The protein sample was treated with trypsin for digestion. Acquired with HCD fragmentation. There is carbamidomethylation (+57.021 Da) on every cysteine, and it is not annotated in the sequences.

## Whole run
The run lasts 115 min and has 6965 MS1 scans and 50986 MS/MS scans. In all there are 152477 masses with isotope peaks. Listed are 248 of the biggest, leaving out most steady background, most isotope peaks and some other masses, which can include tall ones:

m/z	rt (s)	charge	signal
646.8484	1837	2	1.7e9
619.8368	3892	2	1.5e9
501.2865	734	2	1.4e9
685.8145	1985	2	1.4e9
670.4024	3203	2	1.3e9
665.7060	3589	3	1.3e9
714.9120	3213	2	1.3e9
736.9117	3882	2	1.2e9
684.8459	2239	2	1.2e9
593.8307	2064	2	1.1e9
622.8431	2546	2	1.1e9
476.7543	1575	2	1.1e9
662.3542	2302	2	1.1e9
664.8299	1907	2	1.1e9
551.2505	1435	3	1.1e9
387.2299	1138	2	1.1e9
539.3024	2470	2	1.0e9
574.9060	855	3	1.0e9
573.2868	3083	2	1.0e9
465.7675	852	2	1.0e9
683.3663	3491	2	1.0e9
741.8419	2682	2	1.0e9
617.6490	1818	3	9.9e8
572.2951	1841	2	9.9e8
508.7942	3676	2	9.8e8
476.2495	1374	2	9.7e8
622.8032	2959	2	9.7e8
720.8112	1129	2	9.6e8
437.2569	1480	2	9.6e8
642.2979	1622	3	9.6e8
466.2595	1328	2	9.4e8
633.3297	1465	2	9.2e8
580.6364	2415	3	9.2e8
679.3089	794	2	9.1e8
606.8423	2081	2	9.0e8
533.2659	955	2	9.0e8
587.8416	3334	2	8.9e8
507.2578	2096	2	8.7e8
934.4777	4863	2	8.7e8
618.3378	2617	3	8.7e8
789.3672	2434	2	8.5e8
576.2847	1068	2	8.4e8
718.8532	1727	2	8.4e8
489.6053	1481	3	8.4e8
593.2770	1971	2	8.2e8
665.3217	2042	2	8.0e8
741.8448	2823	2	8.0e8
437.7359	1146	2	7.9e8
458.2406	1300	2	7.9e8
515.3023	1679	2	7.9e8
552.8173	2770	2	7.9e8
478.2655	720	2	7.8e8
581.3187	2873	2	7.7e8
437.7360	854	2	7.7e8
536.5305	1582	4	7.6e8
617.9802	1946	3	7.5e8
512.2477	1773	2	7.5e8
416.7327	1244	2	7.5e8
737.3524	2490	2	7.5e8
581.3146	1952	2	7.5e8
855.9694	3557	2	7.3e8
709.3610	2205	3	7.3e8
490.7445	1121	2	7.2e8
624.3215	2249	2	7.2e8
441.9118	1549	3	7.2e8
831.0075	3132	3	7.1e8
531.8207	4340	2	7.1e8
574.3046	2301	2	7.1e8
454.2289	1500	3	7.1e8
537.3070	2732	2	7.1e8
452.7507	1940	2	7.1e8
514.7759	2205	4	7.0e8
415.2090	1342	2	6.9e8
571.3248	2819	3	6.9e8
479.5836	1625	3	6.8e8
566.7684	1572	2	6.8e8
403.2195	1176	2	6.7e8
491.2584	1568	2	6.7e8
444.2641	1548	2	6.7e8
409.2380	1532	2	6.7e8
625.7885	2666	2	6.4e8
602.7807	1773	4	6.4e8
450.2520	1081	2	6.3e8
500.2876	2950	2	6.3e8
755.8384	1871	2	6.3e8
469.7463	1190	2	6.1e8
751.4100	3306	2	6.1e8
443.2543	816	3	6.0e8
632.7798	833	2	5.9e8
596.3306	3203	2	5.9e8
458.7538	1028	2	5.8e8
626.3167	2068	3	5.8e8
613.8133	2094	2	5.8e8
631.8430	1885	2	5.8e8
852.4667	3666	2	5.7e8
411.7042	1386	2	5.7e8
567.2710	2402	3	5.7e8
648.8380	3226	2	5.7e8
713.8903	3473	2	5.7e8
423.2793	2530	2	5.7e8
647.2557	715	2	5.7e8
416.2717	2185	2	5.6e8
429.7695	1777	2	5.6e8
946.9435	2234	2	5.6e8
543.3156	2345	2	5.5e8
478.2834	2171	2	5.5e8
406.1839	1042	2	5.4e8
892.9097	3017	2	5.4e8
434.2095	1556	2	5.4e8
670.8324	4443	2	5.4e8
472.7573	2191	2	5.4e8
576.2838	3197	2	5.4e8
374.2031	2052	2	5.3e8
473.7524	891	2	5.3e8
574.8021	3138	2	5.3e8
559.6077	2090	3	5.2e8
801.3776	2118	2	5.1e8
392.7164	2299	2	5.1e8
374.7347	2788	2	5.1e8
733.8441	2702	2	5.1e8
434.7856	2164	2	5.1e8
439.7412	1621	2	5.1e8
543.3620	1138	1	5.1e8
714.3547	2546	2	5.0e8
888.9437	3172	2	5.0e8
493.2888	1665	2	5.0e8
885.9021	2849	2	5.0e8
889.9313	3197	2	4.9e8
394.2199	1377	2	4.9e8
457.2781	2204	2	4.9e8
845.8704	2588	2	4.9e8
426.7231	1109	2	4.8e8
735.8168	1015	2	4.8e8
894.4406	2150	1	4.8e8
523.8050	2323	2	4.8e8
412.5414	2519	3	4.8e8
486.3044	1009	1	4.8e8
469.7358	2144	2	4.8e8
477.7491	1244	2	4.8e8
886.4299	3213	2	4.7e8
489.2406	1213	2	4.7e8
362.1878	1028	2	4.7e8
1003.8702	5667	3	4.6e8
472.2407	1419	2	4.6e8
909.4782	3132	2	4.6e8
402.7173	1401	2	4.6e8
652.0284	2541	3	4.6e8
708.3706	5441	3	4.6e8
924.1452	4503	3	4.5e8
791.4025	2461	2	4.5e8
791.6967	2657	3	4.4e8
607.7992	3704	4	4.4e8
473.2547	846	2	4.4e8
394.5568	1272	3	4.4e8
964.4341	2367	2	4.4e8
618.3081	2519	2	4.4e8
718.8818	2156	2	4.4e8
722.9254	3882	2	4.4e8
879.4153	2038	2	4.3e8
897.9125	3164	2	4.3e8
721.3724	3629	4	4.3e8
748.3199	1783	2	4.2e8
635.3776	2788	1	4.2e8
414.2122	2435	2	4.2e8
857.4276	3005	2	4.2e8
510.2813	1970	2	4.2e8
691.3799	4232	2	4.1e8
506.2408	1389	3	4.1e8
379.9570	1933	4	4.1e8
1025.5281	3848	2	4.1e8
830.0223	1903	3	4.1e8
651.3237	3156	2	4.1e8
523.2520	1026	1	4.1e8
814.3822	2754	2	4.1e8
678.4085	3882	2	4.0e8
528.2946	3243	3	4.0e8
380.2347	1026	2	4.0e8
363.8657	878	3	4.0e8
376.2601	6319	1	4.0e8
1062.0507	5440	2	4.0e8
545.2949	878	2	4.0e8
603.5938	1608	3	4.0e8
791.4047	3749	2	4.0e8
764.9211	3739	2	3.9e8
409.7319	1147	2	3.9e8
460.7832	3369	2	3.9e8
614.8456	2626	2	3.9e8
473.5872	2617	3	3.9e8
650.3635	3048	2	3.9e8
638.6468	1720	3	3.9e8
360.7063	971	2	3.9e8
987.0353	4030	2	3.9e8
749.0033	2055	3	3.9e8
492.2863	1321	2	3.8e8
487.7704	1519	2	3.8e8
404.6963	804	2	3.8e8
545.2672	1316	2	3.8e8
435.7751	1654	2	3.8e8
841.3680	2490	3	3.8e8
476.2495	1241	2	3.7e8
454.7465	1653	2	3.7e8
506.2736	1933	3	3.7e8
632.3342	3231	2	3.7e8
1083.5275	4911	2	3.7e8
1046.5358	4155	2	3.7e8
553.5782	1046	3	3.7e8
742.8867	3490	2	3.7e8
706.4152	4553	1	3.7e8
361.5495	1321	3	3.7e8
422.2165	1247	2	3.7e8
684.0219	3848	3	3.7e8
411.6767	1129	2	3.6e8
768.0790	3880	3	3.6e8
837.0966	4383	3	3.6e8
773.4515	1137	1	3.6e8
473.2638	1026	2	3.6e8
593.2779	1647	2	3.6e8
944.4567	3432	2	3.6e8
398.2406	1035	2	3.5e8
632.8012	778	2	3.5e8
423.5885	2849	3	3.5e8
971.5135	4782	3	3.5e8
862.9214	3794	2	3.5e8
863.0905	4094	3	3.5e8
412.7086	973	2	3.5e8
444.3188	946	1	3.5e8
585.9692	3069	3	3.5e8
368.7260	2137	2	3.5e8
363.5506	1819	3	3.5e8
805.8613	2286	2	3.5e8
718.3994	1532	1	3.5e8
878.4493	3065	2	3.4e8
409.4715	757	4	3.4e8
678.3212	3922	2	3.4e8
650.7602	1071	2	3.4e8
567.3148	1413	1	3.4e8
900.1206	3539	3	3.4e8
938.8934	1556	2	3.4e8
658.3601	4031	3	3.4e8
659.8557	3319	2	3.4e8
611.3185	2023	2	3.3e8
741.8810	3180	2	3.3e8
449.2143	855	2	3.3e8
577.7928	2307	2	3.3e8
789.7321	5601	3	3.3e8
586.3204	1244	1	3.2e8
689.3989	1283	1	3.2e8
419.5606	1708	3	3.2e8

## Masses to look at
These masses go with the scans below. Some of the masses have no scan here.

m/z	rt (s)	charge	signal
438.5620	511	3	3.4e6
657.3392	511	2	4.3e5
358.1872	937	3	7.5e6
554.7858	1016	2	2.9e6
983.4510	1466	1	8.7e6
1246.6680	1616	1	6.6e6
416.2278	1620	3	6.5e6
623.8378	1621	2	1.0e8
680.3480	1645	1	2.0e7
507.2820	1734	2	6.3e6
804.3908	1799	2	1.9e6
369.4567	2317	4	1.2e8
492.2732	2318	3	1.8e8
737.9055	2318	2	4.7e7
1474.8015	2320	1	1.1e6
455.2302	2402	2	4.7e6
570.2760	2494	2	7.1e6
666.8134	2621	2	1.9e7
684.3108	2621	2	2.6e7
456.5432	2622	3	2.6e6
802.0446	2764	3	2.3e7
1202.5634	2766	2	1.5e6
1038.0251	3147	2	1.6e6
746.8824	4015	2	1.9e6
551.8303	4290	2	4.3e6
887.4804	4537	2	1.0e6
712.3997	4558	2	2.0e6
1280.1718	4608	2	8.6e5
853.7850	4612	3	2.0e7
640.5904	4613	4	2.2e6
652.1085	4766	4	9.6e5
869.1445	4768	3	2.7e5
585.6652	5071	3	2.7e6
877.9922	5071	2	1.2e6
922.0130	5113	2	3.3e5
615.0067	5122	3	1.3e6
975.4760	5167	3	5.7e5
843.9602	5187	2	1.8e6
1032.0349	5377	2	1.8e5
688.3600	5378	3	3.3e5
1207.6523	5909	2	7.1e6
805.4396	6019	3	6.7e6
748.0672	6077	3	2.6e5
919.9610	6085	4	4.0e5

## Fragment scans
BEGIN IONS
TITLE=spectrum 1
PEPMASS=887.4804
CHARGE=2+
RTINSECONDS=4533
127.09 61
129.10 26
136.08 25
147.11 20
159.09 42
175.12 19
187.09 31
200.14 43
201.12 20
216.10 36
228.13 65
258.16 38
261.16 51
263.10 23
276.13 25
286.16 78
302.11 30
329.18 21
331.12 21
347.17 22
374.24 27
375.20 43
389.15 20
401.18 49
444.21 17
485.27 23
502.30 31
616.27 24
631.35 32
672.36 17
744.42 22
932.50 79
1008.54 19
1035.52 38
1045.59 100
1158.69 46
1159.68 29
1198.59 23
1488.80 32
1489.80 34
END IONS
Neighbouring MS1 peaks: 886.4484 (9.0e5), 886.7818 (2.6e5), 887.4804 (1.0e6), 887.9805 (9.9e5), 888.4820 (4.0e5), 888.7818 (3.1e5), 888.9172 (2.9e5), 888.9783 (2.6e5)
Fragment matches:
y_1 +K: 147.11
y_2 +N: 261.16
y_3 +I: 374.24
y_4 +Q: 502.30
y_5 +E: 631.35
y_6 +L: 744.42
y_8 +ST: 932.50
y_9 +L: 1045.59
y_10 +I: 1158.69
y_13 +DSQ: 1488.80
b_2 +VW: 286.16
b_3 +D: 401.18
b_5 +SQ: 616.27
y_1-H2O: 129.10
y_4-NH3: 485.27
a_2: 258.16
internal IN-CO: 200.14
internal LS: 201.12
internal SQ: 216.10
internal IN: 228.13
internal WD: 302.11
internal SQI: 329.18
internal DSQ: 331.12
internal WDS: 389.15
internal DSQI: 444.21
imm W: 159.09
y_13 13C: 1489.80
Candidate sequences: {"VWDSQILSTLEQINK": 0.90}

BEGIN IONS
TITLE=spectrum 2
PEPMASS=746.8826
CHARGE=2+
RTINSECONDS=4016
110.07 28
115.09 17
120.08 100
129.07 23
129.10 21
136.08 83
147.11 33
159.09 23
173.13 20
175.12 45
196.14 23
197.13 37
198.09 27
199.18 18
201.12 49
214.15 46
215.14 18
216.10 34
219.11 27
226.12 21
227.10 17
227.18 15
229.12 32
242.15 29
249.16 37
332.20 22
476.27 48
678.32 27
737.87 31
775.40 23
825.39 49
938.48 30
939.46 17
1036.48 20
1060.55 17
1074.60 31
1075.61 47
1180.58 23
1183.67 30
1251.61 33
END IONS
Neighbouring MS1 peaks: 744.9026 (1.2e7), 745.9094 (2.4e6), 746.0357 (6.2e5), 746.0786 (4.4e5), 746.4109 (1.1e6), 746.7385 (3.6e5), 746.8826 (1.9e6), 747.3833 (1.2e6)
Fragment matches:
y_1 +R: 175.12
y_4 +LGM: 476.27
y_6 +SD: 678.32
y_7 +F: 825.39
y_8 +L: 938.48
y_10 +NQ: 1180.58
y_11 +A: 1251.61
b_2 +QL: 242.15
a_2: 214.15
precursor-H2O 2+: 737.87
imm F: 120.08
Candidate sequences: {"QLANQLFSDLGMR": 0.99}

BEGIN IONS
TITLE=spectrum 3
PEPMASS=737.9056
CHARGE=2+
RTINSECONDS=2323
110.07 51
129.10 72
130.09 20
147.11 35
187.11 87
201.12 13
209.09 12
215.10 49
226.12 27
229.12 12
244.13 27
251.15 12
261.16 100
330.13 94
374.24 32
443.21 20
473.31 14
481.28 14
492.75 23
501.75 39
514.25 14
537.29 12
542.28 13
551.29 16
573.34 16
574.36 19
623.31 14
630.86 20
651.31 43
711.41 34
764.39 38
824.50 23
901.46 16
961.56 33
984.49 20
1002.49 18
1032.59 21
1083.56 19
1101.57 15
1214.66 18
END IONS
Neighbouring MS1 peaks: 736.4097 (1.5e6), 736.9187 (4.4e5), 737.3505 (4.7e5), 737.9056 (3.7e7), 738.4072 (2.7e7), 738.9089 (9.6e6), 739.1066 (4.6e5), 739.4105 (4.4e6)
Fragment matches:
y_1 +K: 147.11
y_2 +N: 261.16
y_3 +I: 374.24
y_4 +V: 473.31
y_5 +T: 574.36
y_6 +H: 711.41
y_7 +I: 824.50
y_8 +H: 961.56
y_8 2+: 481.28
y_9 +A: 1032.59
y_10 2+ +L: 573.34
y_11 2+ +D: 630.86
b_2 +DV: 215.10
b_3 +D: 330.13
b_4 +L: 443.21
b_5 +A: 514.25
b_6 +H: 651.31
b_7 +I: 764.39
b_8 +H: 901.46
b_9 +T: 1002.49
b_9 2+: 501.75
b_10 +V: 1101.57
b_10 2+: 551.29
b_11 +I: 1214.66
y_1-H2O: 129.10
y_1-NH3: 130.09
y_2-NH3: 244.13
b_9-H2O: 984.49
b_9-H2O 2+: 492.75
b_10-H2O: 1083.56
b_10-H2O 2+: 542.28
a_2: 187.11
a_6: 623.31
internal TV: 201.12
internal DL: 229.12
internal HI: 251.15
imm H: 110.07
Candidate sequences: {"DVDLAHIHTVINK": 0.99}

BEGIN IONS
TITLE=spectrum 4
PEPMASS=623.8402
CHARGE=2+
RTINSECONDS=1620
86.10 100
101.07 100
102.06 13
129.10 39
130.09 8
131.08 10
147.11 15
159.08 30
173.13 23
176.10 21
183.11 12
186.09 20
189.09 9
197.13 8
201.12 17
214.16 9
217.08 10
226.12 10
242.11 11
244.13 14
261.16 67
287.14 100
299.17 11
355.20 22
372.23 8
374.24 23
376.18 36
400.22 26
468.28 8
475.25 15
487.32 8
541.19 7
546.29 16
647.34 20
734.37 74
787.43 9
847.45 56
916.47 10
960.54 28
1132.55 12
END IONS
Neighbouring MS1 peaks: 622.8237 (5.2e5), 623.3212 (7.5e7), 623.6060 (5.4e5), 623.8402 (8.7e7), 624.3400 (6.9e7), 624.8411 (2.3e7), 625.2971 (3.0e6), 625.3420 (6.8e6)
Fragment matches:
y_1 +K: 147.11
y_2 +N: 261.16
y_3 +D: 376.18
y_4 +V: 475.25
y_5 +A: 546.29
y_6 +T: 647.34
y_7 +S: 734.37
y_8 +L: 847.45
y_9 +L: 960.54
b_2 +TG: 159.08
b_3 +Q: 287.14
b_4 +L: 400.22
y_1-H2O: 129.10
y_1-NH3: 130.09
y_2-NH3: 244.13
a_2: 131.08
a_4: 372.23
internal GQ: 186.09
internal ST: 189.09
internal GQL: 299.17
imm L/I: 86.10
imm Q: 101.07
Candidate sequences: {"TGQLLSTAVDNK": 0.99}
Further peaks fit a co-eluting peptide: LSEEDNAILNK (2+, m/z 623.32): b_2 201.12, y_3 374.24, y_4 487.32, y_7 787.43, y_8 916.47, y_10 1132.55

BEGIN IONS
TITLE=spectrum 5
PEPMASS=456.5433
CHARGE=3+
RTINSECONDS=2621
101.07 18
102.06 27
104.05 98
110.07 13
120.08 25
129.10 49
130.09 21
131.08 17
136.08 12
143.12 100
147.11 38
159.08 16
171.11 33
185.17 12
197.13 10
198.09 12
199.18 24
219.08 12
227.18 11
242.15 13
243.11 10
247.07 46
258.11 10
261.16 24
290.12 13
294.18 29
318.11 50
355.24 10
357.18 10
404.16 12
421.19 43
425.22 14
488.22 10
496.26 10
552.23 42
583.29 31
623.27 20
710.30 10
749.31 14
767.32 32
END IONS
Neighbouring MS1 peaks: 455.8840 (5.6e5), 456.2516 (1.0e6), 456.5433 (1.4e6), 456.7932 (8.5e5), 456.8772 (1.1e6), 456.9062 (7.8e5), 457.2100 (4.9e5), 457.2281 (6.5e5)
Fragment matches:
y_1 +K: 147.11
y_2 +N: 261.16
y_2 2+: 131.08
y_3 +C: 421.19
y_4 +M: 552.23
y_5 +A: 623.27
y_6 +S: 710.30
y_7 +G: 767.32
b_2 +AV: 171.11
b_5 +MDA: 488.22
y_1-H2O: 129.10
y_1-NH3: 130.09
y_3-NH3: 404.16
y_7-H2O: 749.31
b_6-H2O: 583.29
a_2: 143.12
internal SA: 159.08
internal MD-CO: 219.08
internal ALG: 242.15
internal MD: 247.07
internal SAM: 290.12
internal MDA: 318.11
internal DALG: 357.18
imm M: 104.05
Candidate sequences: {"AVMDALGSAMCNK": 0.99}

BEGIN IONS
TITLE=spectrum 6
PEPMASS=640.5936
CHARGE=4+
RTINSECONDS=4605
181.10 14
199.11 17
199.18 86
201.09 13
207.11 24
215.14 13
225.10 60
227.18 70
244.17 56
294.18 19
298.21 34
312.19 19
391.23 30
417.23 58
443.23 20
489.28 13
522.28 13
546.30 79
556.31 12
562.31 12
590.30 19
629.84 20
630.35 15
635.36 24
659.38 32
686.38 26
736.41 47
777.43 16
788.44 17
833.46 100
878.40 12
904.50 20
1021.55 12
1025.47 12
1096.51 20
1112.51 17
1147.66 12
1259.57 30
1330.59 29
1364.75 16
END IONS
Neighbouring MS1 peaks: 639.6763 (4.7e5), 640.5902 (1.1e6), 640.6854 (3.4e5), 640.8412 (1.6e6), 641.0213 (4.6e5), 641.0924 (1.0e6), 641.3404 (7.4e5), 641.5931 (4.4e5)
Fragment matches:
y_2 +PK: 244.17
y_3 +F: 391.23
y_4 +M: 522.28
y_5 +L: 635.36
y_6 +T: 736.41
y_7 +P: 833.46
y_7 2+: 417.23
y_8 +A: 904.50
b_2 +IL: 227.18
b_3 +A: 298.21
a_2: 199.18
internal PT-H2O: 181.10
internal PT: 199.11
internal TL: 215.14
internal PTL-H2O: 294.18
internal PTL: 312.19
internal PTLM: 443.23
internal PTLMF: 590.30
Candidate sequences: {"ILAYGDAATHPLDFAVAPTLMFPK": 0.90}

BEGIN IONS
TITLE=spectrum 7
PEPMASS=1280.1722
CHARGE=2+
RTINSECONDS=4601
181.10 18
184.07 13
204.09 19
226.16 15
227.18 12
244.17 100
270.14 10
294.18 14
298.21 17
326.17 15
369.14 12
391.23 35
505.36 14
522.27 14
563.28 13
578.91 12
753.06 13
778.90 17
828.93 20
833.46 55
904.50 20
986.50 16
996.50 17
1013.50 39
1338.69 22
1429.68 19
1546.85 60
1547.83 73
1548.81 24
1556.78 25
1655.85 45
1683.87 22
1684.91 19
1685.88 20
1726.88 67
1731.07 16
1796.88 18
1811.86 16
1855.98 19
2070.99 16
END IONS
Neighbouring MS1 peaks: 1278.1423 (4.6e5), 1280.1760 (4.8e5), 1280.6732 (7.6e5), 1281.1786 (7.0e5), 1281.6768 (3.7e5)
Same neutral mass as scan 6, in a different charge state and at about the same time. The peaks in common include scan 6's b_2, b_3, y_2, y_3, y_4, y_7 and y_8.
Fragment matches:
y_2 +PK: 244.17
y_3 +F: 391.23
y_4 +M: 522.27
y_7 +PTL: 833.46
y_8 +A: 904.50
y_14: 1546.85
y_15 +H: 1683.87
y_17 +AT: 1855.98
b_2 +IL: 227.18
b_3 +A: 298.21
b_10: 1013.50
b_13 +PLD: 1338.69
b_15 +FA: 1556.78
b_15 2+: 778.90
b_16 +V: 1655.85
b_17 +A: 1726.88
y_2-H2O: 226.16
internal APT: 270.14
internal PLD: 326.17
Candidate sequences: {"ILAYGDAATHPLDFAVAPTLMFPK": 0.99}

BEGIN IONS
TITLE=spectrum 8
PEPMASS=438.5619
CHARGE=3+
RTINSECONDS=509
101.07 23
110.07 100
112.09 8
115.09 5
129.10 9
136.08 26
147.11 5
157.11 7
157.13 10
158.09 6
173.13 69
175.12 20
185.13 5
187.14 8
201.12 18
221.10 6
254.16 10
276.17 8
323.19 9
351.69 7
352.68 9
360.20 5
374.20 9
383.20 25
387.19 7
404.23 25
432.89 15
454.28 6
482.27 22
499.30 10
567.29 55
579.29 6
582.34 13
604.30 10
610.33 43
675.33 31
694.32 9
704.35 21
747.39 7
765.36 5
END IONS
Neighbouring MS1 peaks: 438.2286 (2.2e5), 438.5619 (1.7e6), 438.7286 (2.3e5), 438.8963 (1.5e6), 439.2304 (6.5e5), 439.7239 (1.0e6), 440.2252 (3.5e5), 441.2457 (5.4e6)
Fragment matches:
y_1 +R: 175.12
y_2 +T: 276.17
y_3 +Q: 404.23
y_4 +Y: 567.29
y_5 +H: 704.35
y_5 2+: 352.68
y_9 2+: 579.29
b_2 +RP: 254.16
b_3 +E: 383.20
b_4 +V: 482.27
b_5 +Q: 610.33
b_6 +H: 747.39
b_6 2+: 374.20
y_1-H2O: 157.11
y_1-NH3: 158.09
a_5: 582.34
precursor-NH3 3+: 432.89
imm Q: 101.07
imm H: 110.07
imm R-NH3: 112.09
imm Y: 136.08
Candidate sequences: {"RPEVQHYQTR": 0.99}

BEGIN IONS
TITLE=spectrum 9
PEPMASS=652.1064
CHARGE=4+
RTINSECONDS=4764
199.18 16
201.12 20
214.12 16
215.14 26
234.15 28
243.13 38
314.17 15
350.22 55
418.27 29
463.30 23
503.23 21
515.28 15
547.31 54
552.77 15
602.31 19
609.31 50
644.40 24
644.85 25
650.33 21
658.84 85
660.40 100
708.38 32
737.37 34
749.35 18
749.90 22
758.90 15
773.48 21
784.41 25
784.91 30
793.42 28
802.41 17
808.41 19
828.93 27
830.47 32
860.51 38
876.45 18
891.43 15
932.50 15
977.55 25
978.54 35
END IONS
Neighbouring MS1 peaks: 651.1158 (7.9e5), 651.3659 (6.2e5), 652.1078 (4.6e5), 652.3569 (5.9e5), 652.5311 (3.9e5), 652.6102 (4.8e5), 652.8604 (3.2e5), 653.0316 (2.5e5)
Fragment matches:
y_2 +SK: 234.15
y_4 +AL: 418.27
y_5 +E: 547.31
y_6 +I: 660.40
y_7 +L: 773.48
y_8 +S: 860.51
b_3 +IVH: 350.22
b_4 +L: 463.30
b_9 2+: 515.28
b_11 2+ +MG: 609.31
b_12 2+ +V: 658.84
b_13 2+ +V: 708.38
b_14 2+ +T: 758.90
y_4-NH3 2+: 201.12
b_12-NH3 2+: 650.33
b_14-H2O 2+: 749.90
b_15-H2O 2+: 793.42
b_16-H2O 2+: 828.93
internal IE-CO: 215.14
internal IE: 243.13
internal IEA: 314.17
Candidate sequences: {"IVHLLNDSHMGVVTSAASLIEALSK": 0.99}

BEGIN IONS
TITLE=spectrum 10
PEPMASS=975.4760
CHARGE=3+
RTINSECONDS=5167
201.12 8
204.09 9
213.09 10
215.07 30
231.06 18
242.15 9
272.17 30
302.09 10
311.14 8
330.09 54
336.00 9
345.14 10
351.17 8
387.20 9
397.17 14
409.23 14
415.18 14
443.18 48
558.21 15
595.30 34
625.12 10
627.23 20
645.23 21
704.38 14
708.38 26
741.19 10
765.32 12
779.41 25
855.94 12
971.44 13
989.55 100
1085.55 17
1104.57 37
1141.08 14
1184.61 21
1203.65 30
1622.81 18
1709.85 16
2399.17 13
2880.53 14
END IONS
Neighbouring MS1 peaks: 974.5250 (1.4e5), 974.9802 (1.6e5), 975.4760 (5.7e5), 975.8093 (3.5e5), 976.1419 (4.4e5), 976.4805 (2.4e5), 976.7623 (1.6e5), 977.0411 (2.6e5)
Fragment matches:
y_2 +PR: 272.17
y_3 +H: 409.23
y_5 +GE: 595.30
y_6 +L: 708.38
y_7 +A: 779.41
y_9 +PL: 989.55
y_10 +D: 1104.57
y_11 +V: 1203.65
y_15: 1622.81
y_16 +S: 1709.85
b_2 +[Acetyl]-GD: 215.07
b_3 +D: 330.09
b_4 +L: 443.18
b_5 +D: 558.21
b_6 +S: 645.23
b_6-H2O: 627.23
a_3: 302.09
a_4: 415.18
internal SL: 201.12
internal DP: 213.09
internal DD: 231.06
internal QL: 242.15
internal TDQ: 345.14
Candidate sequences: {"[Acetyl]-GDDLDSLTDQLSSGFQVDPLALGEHPR": 0.90}

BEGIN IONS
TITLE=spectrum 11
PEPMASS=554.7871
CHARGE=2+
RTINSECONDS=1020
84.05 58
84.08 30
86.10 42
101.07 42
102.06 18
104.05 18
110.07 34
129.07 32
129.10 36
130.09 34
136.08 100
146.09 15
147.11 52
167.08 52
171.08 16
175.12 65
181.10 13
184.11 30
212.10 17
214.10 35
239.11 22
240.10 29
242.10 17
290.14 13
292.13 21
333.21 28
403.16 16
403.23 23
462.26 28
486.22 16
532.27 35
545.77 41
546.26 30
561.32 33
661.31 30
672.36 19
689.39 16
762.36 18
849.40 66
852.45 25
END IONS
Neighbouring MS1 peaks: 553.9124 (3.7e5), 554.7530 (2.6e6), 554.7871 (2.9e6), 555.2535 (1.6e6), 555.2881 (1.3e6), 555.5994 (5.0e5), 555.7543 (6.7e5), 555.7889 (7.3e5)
Fragment matches:
y_1 +K: 147.11
y_3 +SV: 333.21
y_4 +E: 462.26
y_5 +V: 561.32
y_6 +Q: 689.39
y_7 +Y: 852.45
y_1-H2O: 129.10
y_1-NH3: 130.09
y_6-NH3: 672.36
b_2-H2O: 239.11
b_2-NH3: 240.10
b_3-NH3: 403.16
a_1: 101.07
internal QY: 292.13
imm E-H2O: 84.05
imm K-NH3: 84.08
imm E: 102.06
imm Y: 136.08
Candidate sequences: {"QQYQVESVK": 0.99}

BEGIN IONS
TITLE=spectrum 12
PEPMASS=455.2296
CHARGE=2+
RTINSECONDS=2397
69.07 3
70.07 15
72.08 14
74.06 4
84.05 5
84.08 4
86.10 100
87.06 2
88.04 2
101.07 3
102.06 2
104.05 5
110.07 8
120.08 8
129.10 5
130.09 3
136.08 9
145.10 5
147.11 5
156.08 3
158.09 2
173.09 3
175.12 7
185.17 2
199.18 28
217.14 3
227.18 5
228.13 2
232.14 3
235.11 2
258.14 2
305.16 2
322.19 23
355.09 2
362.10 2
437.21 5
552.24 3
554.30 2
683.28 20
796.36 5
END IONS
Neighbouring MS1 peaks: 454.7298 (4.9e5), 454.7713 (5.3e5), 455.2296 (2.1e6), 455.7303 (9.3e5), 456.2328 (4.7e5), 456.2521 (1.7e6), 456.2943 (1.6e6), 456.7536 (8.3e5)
Fragment matches:
y_1 +R: 175.12
y_2 +F: 322.19
y_3 +D: 437.21
y_4 +D: 552.24
y_5 +M: 683.28
y_6 +I: 796.36
b_2 +II: 227.18
y_1-NH3: 158.09
y_2-NH3: 305.16
a_2: 199.18
internal MDD: 362.10
imm L/I: 86.10
imm D: 88.04
imm M: 104.05
imm F: 120.08
Candidate sequences: {"IIMDDFR": 0.99}

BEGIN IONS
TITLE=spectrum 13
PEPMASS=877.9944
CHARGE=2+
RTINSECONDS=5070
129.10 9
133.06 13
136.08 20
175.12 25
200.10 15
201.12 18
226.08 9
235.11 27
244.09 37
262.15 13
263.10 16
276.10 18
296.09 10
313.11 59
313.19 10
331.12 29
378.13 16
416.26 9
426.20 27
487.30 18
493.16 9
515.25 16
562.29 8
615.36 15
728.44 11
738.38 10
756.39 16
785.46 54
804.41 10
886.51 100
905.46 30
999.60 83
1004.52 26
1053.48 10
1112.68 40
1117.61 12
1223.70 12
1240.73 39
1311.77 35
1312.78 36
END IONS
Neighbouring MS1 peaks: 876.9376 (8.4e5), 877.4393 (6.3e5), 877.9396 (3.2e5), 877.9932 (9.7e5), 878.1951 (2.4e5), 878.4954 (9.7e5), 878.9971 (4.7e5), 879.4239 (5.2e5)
Fragment matches:
y_1 +R: 175.12
y_3 +QI: 416.26
y_4 +A: 487.30
y_5 +Q: 615.36
y_6 +L: 728.44
y_7 +G: 785.46
y_8 +T: 886.51
y_9 +I: 999.60
y_10 +L: 1112.68
y_11 +Q: 1240.73
y_12 +A: 1311.77
b_2 +DQ: 244.09
b_3 +S: 331.12
b_5 +LA: 515.25
b_7 +QL: 756.39
y_11-NH3: 1223.70
b_2-H2O: 226.08
b_3-H2O: 313.11
b_4-H2O: 426.20
b_7-H2O: 738.38
internal AQ: 200.10
internal SL: 201.12
internal LAQ: 313.19
y_12 13C: 1312.78
Candidate sequences: {"DQSLAQLITGLQAQIR": 0.99}

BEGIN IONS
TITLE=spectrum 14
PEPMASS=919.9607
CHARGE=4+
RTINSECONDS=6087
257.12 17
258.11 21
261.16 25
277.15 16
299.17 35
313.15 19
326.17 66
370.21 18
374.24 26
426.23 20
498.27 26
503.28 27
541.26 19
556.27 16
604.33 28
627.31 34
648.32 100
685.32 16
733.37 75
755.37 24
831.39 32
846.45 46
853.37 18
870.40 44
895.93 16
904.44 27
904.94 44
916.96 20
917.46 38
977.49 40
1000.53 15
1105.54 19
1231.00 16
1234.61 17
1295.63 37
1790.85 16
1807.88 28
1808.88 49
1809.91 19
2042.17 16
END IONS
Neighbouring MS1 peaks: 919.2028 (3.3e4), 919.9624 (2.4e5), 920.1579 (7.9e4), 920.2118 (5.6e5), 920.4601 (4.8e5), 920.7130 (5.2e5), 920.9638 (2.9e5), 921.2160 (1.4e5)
Fragment matches:
y_2 +NK: 261.16
y_3 +L: 374.24
y_4 +E: 503.28
y_5 +T: 604.33
y_6 +E: 733.37
y_8 +ML: 977.49
y_10 +EQ: 1234.61
y_15: 1807.88
y_15 2+: 904.44
b_3 +LQQ: 370.21
b_4 +Q: 498.27
b_5 +E: 627.31
b_6 +Q: 755.37
b_7 +D: 870.40
b_11: 1295.63
y_15-NH3: 1790.85
y_15-NH3 2+: 895.93
b_7-NH3: 853.37
internal QQ: 257.12
internal QE: 258.11
internal LY: 277.15
internal IAN: 299.17
internal PTN: 313.15
internal PLD: 326.17
internal PTNL: 426.23
y_15 2+ 13C: 904.94
y_15 13C: 1808.88
Candidate sequences: {"LQQQEQDPTNLYIANLPLDFTEQMLETELNK": 0.99}

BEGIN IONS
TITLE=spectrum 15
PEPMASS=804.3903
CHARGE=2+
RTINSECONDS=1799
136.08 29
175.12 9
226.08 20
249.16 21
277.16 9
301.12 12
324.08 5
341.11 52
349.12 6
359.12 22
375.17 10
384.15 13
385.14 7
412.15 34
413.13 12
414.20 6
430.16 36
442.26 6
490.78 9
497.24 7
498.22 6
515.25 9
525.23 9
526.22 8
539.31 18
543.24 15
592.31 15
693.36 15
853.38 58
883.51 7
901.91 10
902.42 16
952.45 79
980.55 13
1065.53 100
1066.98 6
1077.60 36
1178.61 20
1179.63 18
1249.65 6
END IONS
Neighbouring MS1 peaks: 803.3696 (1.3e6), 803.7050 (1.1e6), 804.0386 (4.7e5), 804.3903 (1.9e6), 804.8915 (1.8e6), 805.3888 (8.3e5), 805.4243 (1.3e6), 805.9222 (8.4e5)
Fragment matches:
y_1 +R: 175.12
y_6: 592.31
y_7 +T: 693.36
y_8 +C: 853.38
y_9 +V: 952.45
y_10 +I: 1065.53
y_12 +AI: 1249.65
b_3 +END: 359.12
b_4 +A: 430.16
b_5 +I: 543.24
b_2-H2O: 226.08
b_3-H2O: 341.11
b_4-H2O: 412.15
b_4-NH3: 413.13
b_5-H2O: 525.23
b_5-NH3: 526.22
a_5: 515.25
internal NDA: 301.12
internal NDAI: 414.20
Candidate sequences: {"ENDAIIVCTGSTTAR": 0.99}

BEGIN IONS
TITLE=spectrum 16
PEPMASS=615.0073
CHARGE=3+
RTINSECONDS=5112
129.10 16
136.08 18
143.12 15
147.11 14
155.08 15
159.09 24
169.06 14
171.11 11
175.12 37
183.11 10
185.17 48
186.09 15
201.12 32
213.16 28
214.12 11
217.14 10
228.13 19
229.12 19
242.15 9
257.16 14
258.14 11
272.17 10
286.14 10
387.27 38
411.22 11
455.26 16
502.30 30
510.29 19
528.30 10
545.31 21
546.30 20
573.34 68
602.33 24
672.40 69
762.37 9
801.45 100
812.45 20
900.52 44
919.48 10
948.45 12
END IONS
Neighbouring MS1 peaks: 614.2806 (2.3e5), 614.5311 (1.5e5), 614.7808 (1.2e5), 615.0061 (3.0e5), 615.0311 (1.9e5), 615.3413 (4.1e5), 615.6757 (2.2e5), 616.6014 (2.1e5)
Fragment matches:
y_1 +R: 175.12
y_3 +IV: 387.27
y_4 +D: 502.30
y_5 +A: 573.34
y_6 +V: 672.40
y_7 +E: 801.45
y_8 +V: 900.52
b_2 +VL: 213.16
b_5 +ESV: 528.30
b_8 +LNG: 812.45
y_2-NH3: 257.16
b_4-H2O: 411.22
a_2: 185.17
internal VA-CO: 143.12
internal VA: 171.11
internal VE-CO: 201.12
internal LN: 228.13
internal VE: 229.12
Candidate sequences: {"VLESVLNGMVEVADIVR": 0.99}

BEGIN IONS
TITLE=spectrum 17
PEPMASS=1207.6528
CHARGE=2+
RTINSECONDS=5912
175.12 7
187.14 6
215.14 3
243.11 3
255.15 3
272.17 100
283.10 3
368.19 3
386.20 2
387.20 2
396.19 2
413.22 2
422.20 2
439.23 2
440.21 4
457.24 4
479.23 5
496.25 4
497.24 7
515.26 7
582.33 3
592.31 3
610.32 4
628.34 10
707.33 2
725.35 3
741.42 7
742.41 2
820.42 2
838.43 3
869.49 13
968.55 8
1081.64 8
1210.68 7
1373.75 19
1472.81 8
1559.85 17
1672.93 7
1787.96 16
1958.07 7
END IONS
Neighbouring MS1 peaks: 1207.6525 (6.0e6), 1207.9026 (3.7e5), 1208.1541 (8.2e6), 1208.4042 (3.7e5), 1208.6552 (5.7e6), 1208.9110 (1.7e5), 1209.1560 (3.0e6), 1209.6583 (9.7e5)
Fragment matches:
y_1 +R: 175.12
y_2 +P: 272.17
y_3 +D: 387.20
y_4 +Q: 515.26
y_5 +I: 628.34
y_6 +L: 741.42
y_7 +Q: 869.49
y_8 +V: 968.55
y_9 +L: 1081.64
y_10 +E: 1210.68
y_11 +Y: 1373.75
y_12 +V: 1472.81
y_13 +S: 1559.85
y_14 +L: 1672.93
y_15 +D: 1787.96
y_17 +GI: 1958.07
b_2 +TL: 215.14
b_4 +GN: 386.20
b_5 +A: 457.24
y_2-NH3: 255.15
b_4-H2O: 368.19
b_5-H2O: 439.23
b_5-NH3: 440.21
b_6-H2O: 496.25
b_6-NH3: 497.24
b_7-NH3: 610.32
b_8-NH3: 725.35
b_9-NH3: 838.43
a_2: 187.14
internal GNA: 243.11
Candidate sequences: {"TLGNAGIDLSVYELVQLIQDPR": 0.50, "TLGNAGIDLSVYELVQIIQDPR": 0.50}

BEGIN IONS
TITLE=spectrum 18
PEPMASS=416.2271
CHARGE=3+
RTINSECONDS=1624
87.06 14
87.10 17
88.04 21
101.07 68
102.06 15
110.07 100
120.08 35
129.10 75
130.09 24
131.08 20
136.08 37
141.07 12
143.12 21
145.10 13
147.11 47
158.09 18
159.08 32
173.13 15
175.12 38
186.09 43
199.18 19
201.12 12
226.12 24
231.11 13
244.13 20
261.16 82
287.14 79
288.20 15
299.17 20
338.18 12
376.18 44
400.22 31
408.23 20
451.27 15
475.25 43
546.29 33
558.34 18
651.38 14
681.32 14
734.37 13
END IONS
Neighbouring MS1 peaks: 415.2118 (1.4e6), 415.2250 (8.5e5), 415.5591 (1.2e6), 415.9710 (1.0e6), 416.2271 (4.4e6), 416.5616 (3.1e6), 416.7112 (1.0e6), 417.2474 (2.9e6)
Same neutral mass as scan 4, at another charge and at about the same time. Shared peaks include scan 4's b_3, b_4, y_1, y_2, y_3, y_4, y_5 and y_7.
Fragment matches:
y_1 +K: 147.11
y_2 +N: 261.16
y_2 2+: 131.08
y_3 +D: 376.18
y_4 +V: 475.25
y_5 +A: 546.29
y_7 +ST: 734.37
b_2 +TG: 159.08
b_3 +Q: 287.14
b_4 +L: 400.22
y_1-H2O: 129.10
y_1-NH3: 130.09
y_2-NH3: 244.13
b_2-H2O: 141.07
internal GQL: 299.17
imm N: 87.06
imm D: 88.04
imm Q: 101.07
Candidate sequences: {"TGQLLSTAVDNK": 0.99}

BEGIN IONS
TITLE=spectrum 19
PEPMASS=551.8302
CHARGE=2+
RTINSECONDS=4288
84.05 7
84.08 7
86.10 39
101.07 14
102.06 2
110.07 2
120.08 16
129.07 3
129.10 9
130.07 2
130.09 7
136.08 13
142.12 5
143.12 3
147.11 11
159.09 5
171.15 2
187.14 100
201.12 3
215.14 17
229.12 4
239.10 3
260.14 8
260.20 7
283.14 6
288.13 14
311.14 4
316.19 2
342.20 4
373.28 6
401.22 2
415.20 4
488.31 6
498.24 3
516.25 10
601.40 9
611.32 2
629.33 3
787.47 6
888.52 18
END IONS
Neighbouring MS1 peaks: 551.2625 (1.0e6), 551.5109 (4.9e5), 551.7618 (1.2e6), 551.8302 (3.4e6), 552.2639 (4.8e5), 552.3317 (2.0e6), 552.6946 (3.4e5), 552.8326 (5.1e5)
Fragment matches:
y_1 +K: 147.11
y_2 +L: 260.20
y_3 +I: 373.28
y_4 +D: 488.31
y_6 +WI: 787.47
y_7 +T: 888.52
b_2 +TI: 215.14
b_3 +T: 316.19
y_1-H2O: 129.10
y_1-NH3: 130.09
a_2: 187.14
internal ID-CO: 201.12
internal ID: 229.12
internal TW-CO: 260.14
internal TW: 288.13
internal IDI: 342.20
internal ITW: 401.22
internal WID: 415.20
internal TWID: 516.25
imm K-NH3: 84.08
imm L/I: 86.10
imm W: 159.09
Candidate sequences: {"TITWIDILK": 0.99}

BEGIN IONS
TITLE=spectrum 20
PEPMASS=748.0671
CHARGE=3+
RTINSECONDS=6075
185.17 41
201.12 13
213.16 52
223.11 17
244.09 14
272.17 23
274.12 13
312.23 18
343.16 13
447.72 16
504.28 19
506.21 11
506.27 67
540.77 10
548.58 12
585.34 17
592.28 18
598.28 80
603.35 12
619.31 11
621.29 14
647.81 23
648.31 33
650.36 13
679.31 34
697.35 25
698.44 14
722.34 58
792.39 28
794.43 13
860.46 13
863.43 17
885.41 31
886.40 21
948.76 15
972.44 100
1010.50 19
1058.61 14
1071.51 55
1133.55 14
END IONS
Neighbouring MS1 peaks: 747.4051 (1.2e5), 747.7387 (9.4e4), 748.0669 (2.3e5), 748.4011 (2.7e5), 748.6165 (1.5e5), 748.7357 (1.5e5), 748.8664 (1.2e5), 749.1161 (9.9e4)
Fragment matches:
y_2 +PR: 272.17
y_4 +SF: 506.27
y_5 +D: 621.29
y_6 +T: 722.34
y_7 +Y: 885.41
y_8 +S: 972.44
y_9 +V: 1071.51
b_2 +IV: 213.16
b_3 +V: 312.23
b_6 +FGS: 603.35
b_6-H2O: 585.34
a_2: 185.17
internal SI: 201.12
internal QD: 244.09
internal VQD: 343.16
Candidate sequences: {"IVVFGSIVQDLVSYTDSFPR": 0.99}

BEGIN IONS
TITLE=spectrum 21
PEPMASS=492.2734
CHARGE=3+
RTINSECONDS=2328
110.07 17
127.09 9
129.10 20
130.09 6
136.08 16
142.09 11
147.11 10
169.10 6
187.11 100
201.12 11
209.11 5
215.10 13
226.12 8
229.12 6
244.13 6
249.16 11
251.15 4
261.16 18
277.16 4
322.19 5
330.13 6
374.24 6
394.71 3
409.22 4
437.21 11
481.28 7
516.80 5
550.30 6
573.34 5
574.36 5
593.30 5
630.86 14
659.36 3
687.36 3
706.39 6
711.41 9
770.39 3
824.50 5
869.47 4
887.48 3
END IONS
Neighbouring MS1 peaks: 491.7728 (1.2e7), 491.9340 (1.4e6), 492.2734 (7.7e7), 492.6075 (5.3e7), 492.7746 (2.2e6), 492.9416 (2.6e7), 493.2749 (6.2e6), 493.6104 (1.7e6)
The same neutral mass as scan 3, in a different charge state and at about the same time. Shared peaks include scan 3's y_2, y_3, y_5, y_6, y_7, y_8 2+, y_10 2+ and y_11 2+.
Fragment matches:
y_1 +K: 147.11
y_2 +N: 261.16
y_3 +I: 374.24
y_5 +TV: 574.36
y_6 +H: 711.41
y_7 +I: 824.50
y_8 2+ +H: 481.28
y_9 2+ +A: 516.80
y_10 2+ +L: 573.34
y_11 2+ +D: 630.86
b_2 +DV: 215.10
b_3 +D: 330.13
y_1-H2O: 129.10
y_1-NH3: 130.09
y_2-NH3: 244.13
a_2: 187.11
internal TV: 201.12
internal DL: 229.12
internal HI: 251.15
internal LAH: 322.19
internal DLAH: 437.21
imm H: 110.07
Candidate sequences: {"DVDLAHIHTVINK": 0.99}

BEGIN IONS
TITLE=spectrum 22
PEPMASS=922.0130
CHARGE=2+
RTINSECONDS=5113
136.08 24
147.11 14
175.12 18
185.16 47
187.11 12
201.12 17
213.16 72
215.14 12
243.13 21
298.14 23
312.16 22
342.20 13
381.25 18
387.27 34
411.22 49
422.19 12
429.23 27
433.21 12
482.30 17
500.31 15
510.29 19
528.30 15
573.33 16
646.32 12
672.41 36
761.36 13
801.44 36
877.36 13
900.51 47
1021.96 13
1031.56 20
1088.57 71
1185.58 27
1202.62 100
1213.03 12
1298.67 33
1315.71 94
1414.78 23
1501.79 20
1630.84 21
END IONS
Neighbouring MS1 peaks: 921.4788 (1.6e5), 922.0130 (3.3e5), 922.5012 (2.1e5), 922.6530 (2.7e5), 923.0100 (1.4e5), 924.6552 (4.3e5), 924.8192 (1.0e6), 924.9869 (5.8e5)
The same neutral mass as scan 16, at another charge and at about the same time. Recurring here: that scan's b_2, b_5, y_1, y_3, y_5, y_6, y_7 and y_8.
Fragment matches:
y_1 +R: 175.12
y_3 +IV: 387.27
y_5 +AD: 573.33
y_6 +V: 672.41
y_7 +E: 801.44
y_8 +V: 900.51
y_9 +M: 1031.56
y_10 +G: 1088.57
y_11 +N: 1202.62
y_12 +L: 1315.71
y_13 +V: 1414.78
y_14 +S: 1501.79
y_15 +E: 1630.84
b_2 +VL: 213.16
b_3 +E: 342.20
b_4 +S: 429.23
b_5 +V: 528.30
y_11-NH3: 1185.58
y_12-NH3: 1298.67
b_4-H2O: 411.22
b_5-H2O: 510.29
a_2: 185.16
a_5: 500.31
internal SV: 187.11
internal LE-CO: 215.14
internal LE: 243.13
Candidate sequences: {"VLESVLNGMVEVADIVR": 0.90}

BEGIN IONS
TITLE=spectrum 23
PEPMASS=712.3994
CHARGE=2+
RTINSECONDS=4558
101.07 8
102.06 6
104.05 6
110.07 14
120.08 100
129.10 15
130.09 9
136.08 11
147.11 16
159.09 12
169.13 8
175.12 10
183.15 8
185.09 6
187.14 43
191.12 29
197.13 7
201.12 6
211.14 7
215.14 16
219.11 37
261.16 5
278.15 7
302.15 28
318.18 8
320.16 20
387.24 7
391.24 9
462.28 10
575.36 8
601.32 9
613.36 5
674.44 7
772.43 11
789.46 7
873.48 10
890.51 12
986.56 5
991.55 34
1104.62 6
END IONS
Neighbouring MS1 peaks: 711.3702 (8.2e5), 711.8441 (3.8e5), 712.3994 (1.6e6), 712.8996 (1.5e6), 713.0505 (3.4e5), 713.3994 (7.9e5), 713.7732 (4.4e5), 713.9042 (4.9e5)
Fragment matches:
y_1 +K: 147.11
y_2 +M: 278.15
y_3 +L: 391.24
y_4 +A: 462.28
y_5 +L: 575.36
y_7 +DV: 789.46
y_8 +T: 890.51
y_9 +T: 991.55
b_2 +FA: 219.11
b_3 +T: 320.16
y_1-H2O: 129.10
y_1-NH3: 130.09
y_7-NH3: 772.43
y_8-NH3: 873.48
b_3-H2O: 302.15
a_2: 191.12
internal TI-CO: 187.14
internal TI-H2O: 197.13
internal TI: 215.14
imm M: 104.05
imm F: 120.08
Candidate sequences: {"FATITTDVLALMK": 0.99}

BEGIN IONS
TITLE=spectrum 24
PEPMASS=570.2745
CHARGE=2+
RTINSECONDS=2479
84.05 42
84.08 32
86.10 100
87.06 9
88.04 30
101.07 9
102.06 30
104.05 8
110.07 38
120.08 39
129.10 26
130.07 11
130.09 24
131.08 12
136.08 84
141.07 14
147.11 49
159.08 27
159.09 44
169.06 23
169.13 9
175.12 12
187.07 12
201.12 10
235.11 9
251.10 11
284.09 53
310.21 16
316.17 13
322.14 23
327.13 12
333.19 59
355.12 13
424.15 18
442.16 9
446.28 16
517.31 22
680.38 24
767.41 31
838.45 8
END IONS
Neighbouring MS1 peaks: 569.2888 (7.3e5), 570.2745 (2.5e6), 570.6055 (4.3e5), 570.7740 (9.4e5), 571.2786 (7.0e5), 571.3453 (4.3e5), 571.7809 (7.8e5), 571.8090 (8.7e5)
Fragment matches:
y_1 +K: 147.11
y_2 +W: 333.19
y_3 +L: 446.28
y_4 +A: 517.31
y_5 +Y: 680.38
y_6 +S: 767.41
y_7 +A: 838.45
b_2 +EG: 187.07
y_1-H2O: 129.10
y_1-NH3: 130.09
y_2-NH3: 316.17
b_2-H2O: 169.06
b_3-H2O: 284.09
b_4-H2O: 355.12
b_5-H2O: 442.16
a_1: 102.06
a_2: 159.08
internal YA: 235.11
internal SY: 251.10
internal ASY: 322.14
imm E-H2O: 84.05
imm K-NH3: 84.08
imm L/I: 86.10
imm D: 88.04
imm Y: 136.08
imm W: 159.09
Candidate sequences: {"EGDASYALWK": 0.99}

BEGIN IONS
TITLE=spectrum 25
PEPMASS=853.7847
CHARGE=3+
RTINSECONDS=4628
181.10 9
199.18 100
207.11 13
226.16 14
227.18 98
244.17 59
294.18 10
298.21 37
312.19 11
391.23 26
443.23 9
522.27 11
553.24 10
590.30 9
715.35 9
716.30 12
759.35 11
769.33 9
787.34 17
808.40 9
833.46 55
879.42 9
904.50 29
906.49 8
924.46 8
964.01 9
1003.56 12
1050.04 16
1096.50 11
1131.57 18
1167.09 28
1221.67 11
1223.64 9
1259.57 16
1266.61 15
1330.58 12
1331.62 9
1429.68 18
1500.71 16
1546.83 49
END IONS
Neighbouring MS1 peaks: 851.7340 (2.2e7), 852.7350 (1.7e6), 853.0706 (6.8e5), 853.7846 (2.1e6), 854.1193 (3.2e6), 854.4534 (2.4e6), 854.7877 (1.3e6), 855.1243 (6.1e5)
The same neutral mass as scan 7, in a different charge state and at about the same time. Shared peaks include scan 7's b_2, b_3, y_2, y_3, y_4, y_7, y_8 and y_14.
Fragment matches:
y_2 +PK: 244.17
y_3 +F: 391.23
y_4 +M: 522.27
y_7 +PTL: 833.46
y_8 +A: 904.50
y_9 +V: 1003.56
y_11 +FA: 1221.67
y_14 +PLD: 1546.83
y_18 2+: 964.01
y_20 2+ +GD: 1050.04
y_21 2+ +Y: 1131.57
y_22 2+ +A: 1167.09
b_2 +IL: 227.18
b_3 +A: 298.21
b_12: 1223.64
y_2-H2O: 226.16
a_2: 199.18
internal PTL-H2O: 294.18
internal PTL: 312.19
internal PTLM: 443.23
internal PTLMF: 590.30
Candidate sequences: {"ILAYGDAATHPLDFAVAPTLMFPK": 0.99}

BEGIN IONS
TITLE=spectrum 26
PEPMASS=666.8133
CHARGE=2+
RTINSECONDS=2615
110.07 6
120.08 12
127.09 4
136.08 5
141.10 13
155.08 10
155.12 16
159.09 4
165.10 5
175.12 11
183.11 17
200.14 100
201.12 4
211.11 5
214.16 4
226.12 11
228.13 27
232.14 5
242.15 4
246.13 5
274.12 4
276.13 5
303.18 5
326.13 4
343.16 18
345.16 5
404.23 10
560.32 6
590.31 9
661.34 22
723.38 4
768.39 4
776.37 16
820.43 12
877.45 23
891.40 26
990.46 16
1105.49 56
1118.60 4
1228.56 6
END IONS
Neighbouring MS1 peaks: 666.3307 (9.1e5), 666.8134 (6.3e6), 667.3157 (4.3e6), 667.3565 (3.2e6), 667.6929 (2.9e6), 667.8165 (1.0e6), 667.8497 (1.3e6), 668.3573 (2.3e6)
Fragment matches:
y_1 +R: 175.12
y_2 +G: 232.14
y_3 +A: 303.18
y_4 +T: 404.23
y_5 +W: 590.31
y_6 +A: 661.34
y_7 +D: 776.37
y_8 +D: 891.40
y_9 +V: 990.46
y_10 +D: 1105.49
b_2 +NI: 228.13
b_3 +D: 343.16
b_2-NH3: 211.11
b_3-NH3: 326.13
a_2: 200.14
imm W: 159.09
Candidate sequences: {"NIDVDDAWTAGR": 0.99}

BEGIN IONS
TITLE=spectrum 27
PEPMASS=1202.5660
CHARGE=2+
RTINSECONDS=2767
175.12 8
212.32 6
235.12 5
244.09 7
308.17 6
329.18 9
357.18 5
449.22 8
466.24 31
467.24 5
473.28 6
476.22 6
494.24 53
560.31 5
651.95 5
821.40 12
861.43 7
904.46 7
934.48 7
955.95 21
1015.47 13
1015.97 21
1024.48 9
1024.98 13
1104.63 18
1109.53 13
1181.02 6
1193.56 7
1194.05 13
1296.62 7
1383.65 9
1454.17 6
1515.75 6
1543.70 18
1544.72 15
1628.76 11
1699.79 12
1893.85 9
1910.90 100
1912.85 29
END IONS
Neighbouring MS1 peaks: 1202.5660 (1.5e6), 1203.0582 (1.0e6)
Fragment matches:
y_1 +R: 175.12
y_5: 473.28
y_6 +S: 560.31
y_8 +TC: 821.40
y_9 +L: 934.48
y_12 +TNF: 1296.62
y_13 +S: 1383.65
y_14 +C: 1543.70
y_16 +GV: 1699.79
y_18 +PN: 1910.90
y_18 2+: 955.95
y_19 2+ +H: 1024.48
y_21 2+ +GI: 1109.53
b_3 +ADG: 244.09
b_4 +I: 357.18
b_5 +H: 494.24
b_9: 861.43
y_18-NH3: 1893.85
y_19-H2O 2+: 1015.47
y_19-NH3 2+: 1015.97
b_5-H2O: 476.22
a_4: 329.18
a_5: 466.24
precursor-H2O 2+: 1193.56
precursor-NH3 2+: 1194.05
internal HP: 235.12
internal GIH: 308.17
y_19 2+ 13C: 1024.98
Candidate sequences: {"ADGIHPNGVCSTNFLTCSGGIAR": 0.99}

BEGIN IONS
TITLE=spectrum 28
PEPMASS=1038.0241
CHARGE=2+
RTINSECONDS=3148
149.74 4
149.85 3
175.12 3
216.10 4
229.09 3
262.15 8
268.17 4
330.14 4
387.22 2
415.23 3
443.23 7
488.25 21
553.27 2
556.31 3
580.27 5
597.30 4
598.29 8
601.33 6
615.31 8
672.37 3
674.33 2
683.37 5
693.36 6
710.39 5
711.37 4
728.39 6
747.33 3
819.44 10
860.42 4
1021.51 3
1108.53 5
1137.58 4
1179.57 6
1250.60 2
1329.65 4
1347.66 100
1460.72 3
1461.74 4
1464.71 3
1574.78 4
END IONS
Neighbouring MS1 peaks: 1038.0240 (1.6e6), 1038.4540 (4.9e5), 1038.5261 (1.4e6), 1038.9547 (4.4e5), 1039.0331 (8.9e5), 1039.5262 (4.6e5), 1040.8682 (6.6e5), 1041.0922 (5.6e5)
Fragment matches:
y_1 +R: 175.12
y_2 +S: 262.15
y_4 +PE: 488.25
y_5 +L: 601.33
y_6 +A: 672.37
y_7 +F: 819.44
y_10 +SSD: 1108.53
y_11 +A: 1179.57
y_12 +A: 1250.60
y_13 +P: 1347.66
y_13 2+: 674.33
y_15 +NI: 1574.78
b_4: 387.22
b_6 +NN: 615.31
b_7 +I: 728.39
y_13-H2O: 1329.65
b_3-H2O: 268.17
b_6-H2O: 597.30
b_6-NH3: 598.29
b_7-H2O: 710.39
b_7-NH3: 711.37
internal TN: 216.10
internal NN: 229.09
internal TNN: 330.14
internal ITNN: 443.23
Candidate sequences: {"ATITNNIPAASSDFALPESR": 0.99}

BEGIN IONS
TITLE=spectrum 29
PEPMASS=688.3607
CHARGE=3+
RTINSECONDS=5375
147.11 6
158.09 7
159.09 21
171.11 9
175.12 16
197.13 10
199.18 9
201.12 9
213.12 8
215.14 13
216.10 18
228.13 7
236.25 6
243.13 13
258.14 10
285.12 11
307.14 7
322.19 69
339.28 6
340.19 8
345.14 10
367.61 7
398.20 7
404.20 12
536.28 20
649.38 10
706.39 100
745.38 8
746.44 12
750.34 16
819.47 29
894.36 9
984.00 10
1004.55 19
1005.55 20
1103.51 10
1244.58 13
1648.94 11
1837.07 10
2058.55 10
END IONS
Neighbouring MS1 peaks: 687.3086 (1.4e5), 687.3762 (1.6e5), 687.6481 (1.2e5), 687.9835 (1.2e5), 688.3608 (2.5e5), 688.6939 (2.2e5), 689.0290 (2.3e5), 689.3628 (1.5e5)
Fragment matches:
y_1 +R: 175.12
y_2 +F: 322.19
y_4 +VD: 536.28
y_5 +L: 649.38
y_6 +G: 706.39
y_7 +I: 819.47
y_9 +NA: 1004.55
b_2 +NT: 216.10
b_11: 1244.58
y_1-NH3: 158.09
b_3-H2O: 285.12
b_4-H2O: 398.20
internal IG: 171.11
internal SL: 201.12
internal LN: 228.13
internal SQE: 345.14
imm W: 159.09
y_9 13C: 1005.55
Candidate sequences: {"NTSLSQEWLNAIGLVDFR": 0.90}

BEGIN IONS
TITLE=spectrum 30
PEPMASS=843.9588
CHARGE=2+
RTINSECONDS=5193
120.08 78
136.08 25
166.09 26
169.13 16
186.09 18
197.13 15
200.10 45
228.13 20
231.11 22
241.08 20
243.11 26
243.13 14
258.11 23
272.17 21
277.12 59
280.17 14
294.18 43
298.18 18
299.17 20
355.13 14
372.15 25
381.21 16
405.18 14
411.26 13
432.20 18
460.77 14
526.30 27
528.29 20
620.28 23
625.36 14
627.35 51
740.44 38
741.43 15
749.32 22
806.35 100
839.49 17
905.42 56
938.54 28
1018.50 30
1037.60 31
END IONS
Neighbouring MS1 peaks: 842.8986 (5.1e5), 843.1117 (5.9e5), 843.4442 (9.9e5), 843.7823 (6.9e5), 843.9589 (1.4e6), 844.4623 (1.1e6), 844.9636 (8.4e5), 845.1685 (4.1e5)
Fragment matches:
y_1 +F: 166.09
b_2 +VP: 197.13
b_3 +T: 298.18
b_4 +L: 411.26
b_9: 938.54
b_10 +V: 1037.60
y_2-H2O: 277.12
y_3-H2O: 405.18
b_3-H2O: 280.17
a_2: 169.13
internal IGG: 228.13
internal GGQ: 243.11
internal PPV: 294.18
internal GGQE: 372.15
internal PPVS: 381.21
internal PPVSF: 528.29
internal PPVSFV: 627.35
imm F: 120.08
Candidate sequences: {"VPTLPPVSFVIGGQEF": 0.90}

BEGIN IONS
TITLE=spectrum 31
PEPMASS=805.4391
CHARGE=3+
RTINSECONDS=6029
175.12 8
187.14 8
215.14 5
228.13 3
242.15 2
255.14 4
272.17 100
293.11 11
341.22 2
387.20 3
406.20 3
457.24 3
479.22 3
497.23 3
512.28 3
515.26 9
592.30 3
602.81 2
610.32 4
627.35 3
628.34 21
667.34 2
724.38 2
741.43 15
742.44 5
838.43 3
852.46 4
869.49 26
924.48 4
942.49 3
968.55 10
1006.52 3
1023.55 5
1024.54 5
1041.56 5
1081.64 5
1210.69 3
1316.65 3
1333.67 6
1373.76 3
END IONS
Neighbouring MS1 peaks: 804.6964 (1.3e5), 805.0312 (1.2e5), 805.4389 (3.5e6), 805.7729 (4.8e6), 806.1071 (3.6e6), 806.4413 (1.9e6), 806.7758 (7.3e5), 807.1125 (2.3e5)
Fragment matches:
y_1 +R: 175.12
y_2 +P: 272.17
y_3 +D: 387.20
y_4 +Q: 515.26
y_5 +I: 628.34
y_6 +L: 741.43
y_7 +Q: 869.49
y_8 +V: 968.55
y_9 +L: 1081.64
y_10 +E: 1210.69
y_11 +Y: 1373.76
b_2 +TL: 215.14
b_5 +GNA: 457.24
b_7 +GI: 627.35
b_10 +DLS: 942.49
b_11 +V: 1041.56
b_13 +YE: 1333.67
y_2-NH3: 255.14
y_7-NH3: 852.46
b_6-NH3: 497.23
b_7-NH3: 610.32
b_9-NH3: 838.43
b_10-H2O: 924.48
b_11-H2O: 1023.55
b_11-NH3: 1024.54
a_2: 187.14
internal VQ: 228.13
internal QL: 242.15
internal YE: 293.11
internal LVQ: 341.22
internal YEL: 406.20
internal SVYE: 479.22
Candidate sequences: {"TLGNAGIDLSVYELVQLIQDPR": 0.50, "TLGNAGIDLSVYELVQIIQDPR": 0.50}

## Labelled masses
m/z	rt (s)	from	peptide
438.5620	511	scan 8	RPEVQHYQTR
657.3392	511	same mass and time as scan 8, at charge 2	RPEVQHYQTR
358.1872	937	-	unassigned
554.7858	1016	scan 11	QQYQVESVK
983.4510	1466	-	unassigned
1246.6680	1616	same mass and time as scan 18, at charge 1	TGQLLSTAVDNK
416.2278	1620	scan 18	TGQLLSTAVDNK
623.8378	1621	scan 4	TGQLLSTAVDNK
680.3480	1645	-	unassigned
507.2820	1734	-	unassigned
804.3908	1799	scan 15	ENDAIIVCTGSTTAR
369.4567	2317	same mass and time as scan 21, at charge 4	DVDLAHIHTVINK
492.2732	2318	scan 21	DVDLAHIHTVINK
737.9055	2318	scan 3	DVDLAHIHTVINK
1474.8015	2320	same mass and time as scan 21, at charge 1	DVDLAHIHTVINK
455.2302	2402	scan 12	IIMDDFR
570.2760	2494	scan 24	EGDASYALWK
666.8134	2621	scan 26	NIDVDDAWTAGR
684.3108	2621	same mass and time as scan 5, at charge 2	AVMDALGSAMCNK
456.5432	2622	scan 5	AVMDALGSAMCNK
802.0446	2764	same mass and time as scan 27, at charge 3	ADGIHPNGVCSTNFLTCSGGIAR
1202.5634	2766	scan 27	ADGIHPNGVCSTNFLTCSGGIAR
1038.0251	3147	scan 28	ATITNNIPAASSDFALPESR
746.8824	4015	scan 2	QLANQLFSDLGMR
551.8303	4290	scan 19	TITWIDILK
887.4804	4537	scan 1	VWDSQILSTLEQINK
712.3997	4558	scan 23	FATITTDVLALMK
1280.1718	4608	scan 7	ILAYGDAATHPLDFAVAPTLMFPK
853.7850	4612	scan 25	ILAYGDAATHPLDFAVAPTLMFPK
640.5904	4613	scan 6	ILAYGDAATHPLDFAVAPTLMFPK
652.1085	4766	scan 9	IVHLLNDSHMGVVTSAASLIEALSK
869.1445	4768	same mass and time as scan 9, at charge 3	IVHLLNDSHMGVVTSAASLIEALSK
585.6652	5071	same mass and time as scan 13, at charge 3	DQSLAQLITGLQAQIR
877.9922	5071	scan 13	DQSLAQLITGLQAQIR
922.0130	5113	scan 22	VLESVLNGMVEVADIVR
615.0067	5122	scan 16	VLESVLNGMVEVADIVR
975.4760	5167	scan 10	[Acetyl]-GDDLDSLTDQLSSGFQVDPLALGEHPR
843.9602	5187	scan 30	VPTLPPVSFVIGGQEF
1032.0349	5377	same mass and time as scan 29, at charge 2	NTSLSQEWLNAIGLVDFR
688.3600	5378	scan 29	NTSLSQEWLNAIGLVDFR
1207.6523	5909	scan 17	TLGNAGIDLSVYELVQLIQDPR (I or L uncertain)
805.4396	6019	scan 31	TLGNAGIDLSVYELVQLIQDPR (I or L uncertain)
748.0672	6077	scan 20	IVVFGSIVQDLVSYTDSFPR
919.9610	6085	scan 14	LQQQEQDPTNLYIANLPLDFTEQMLETELNK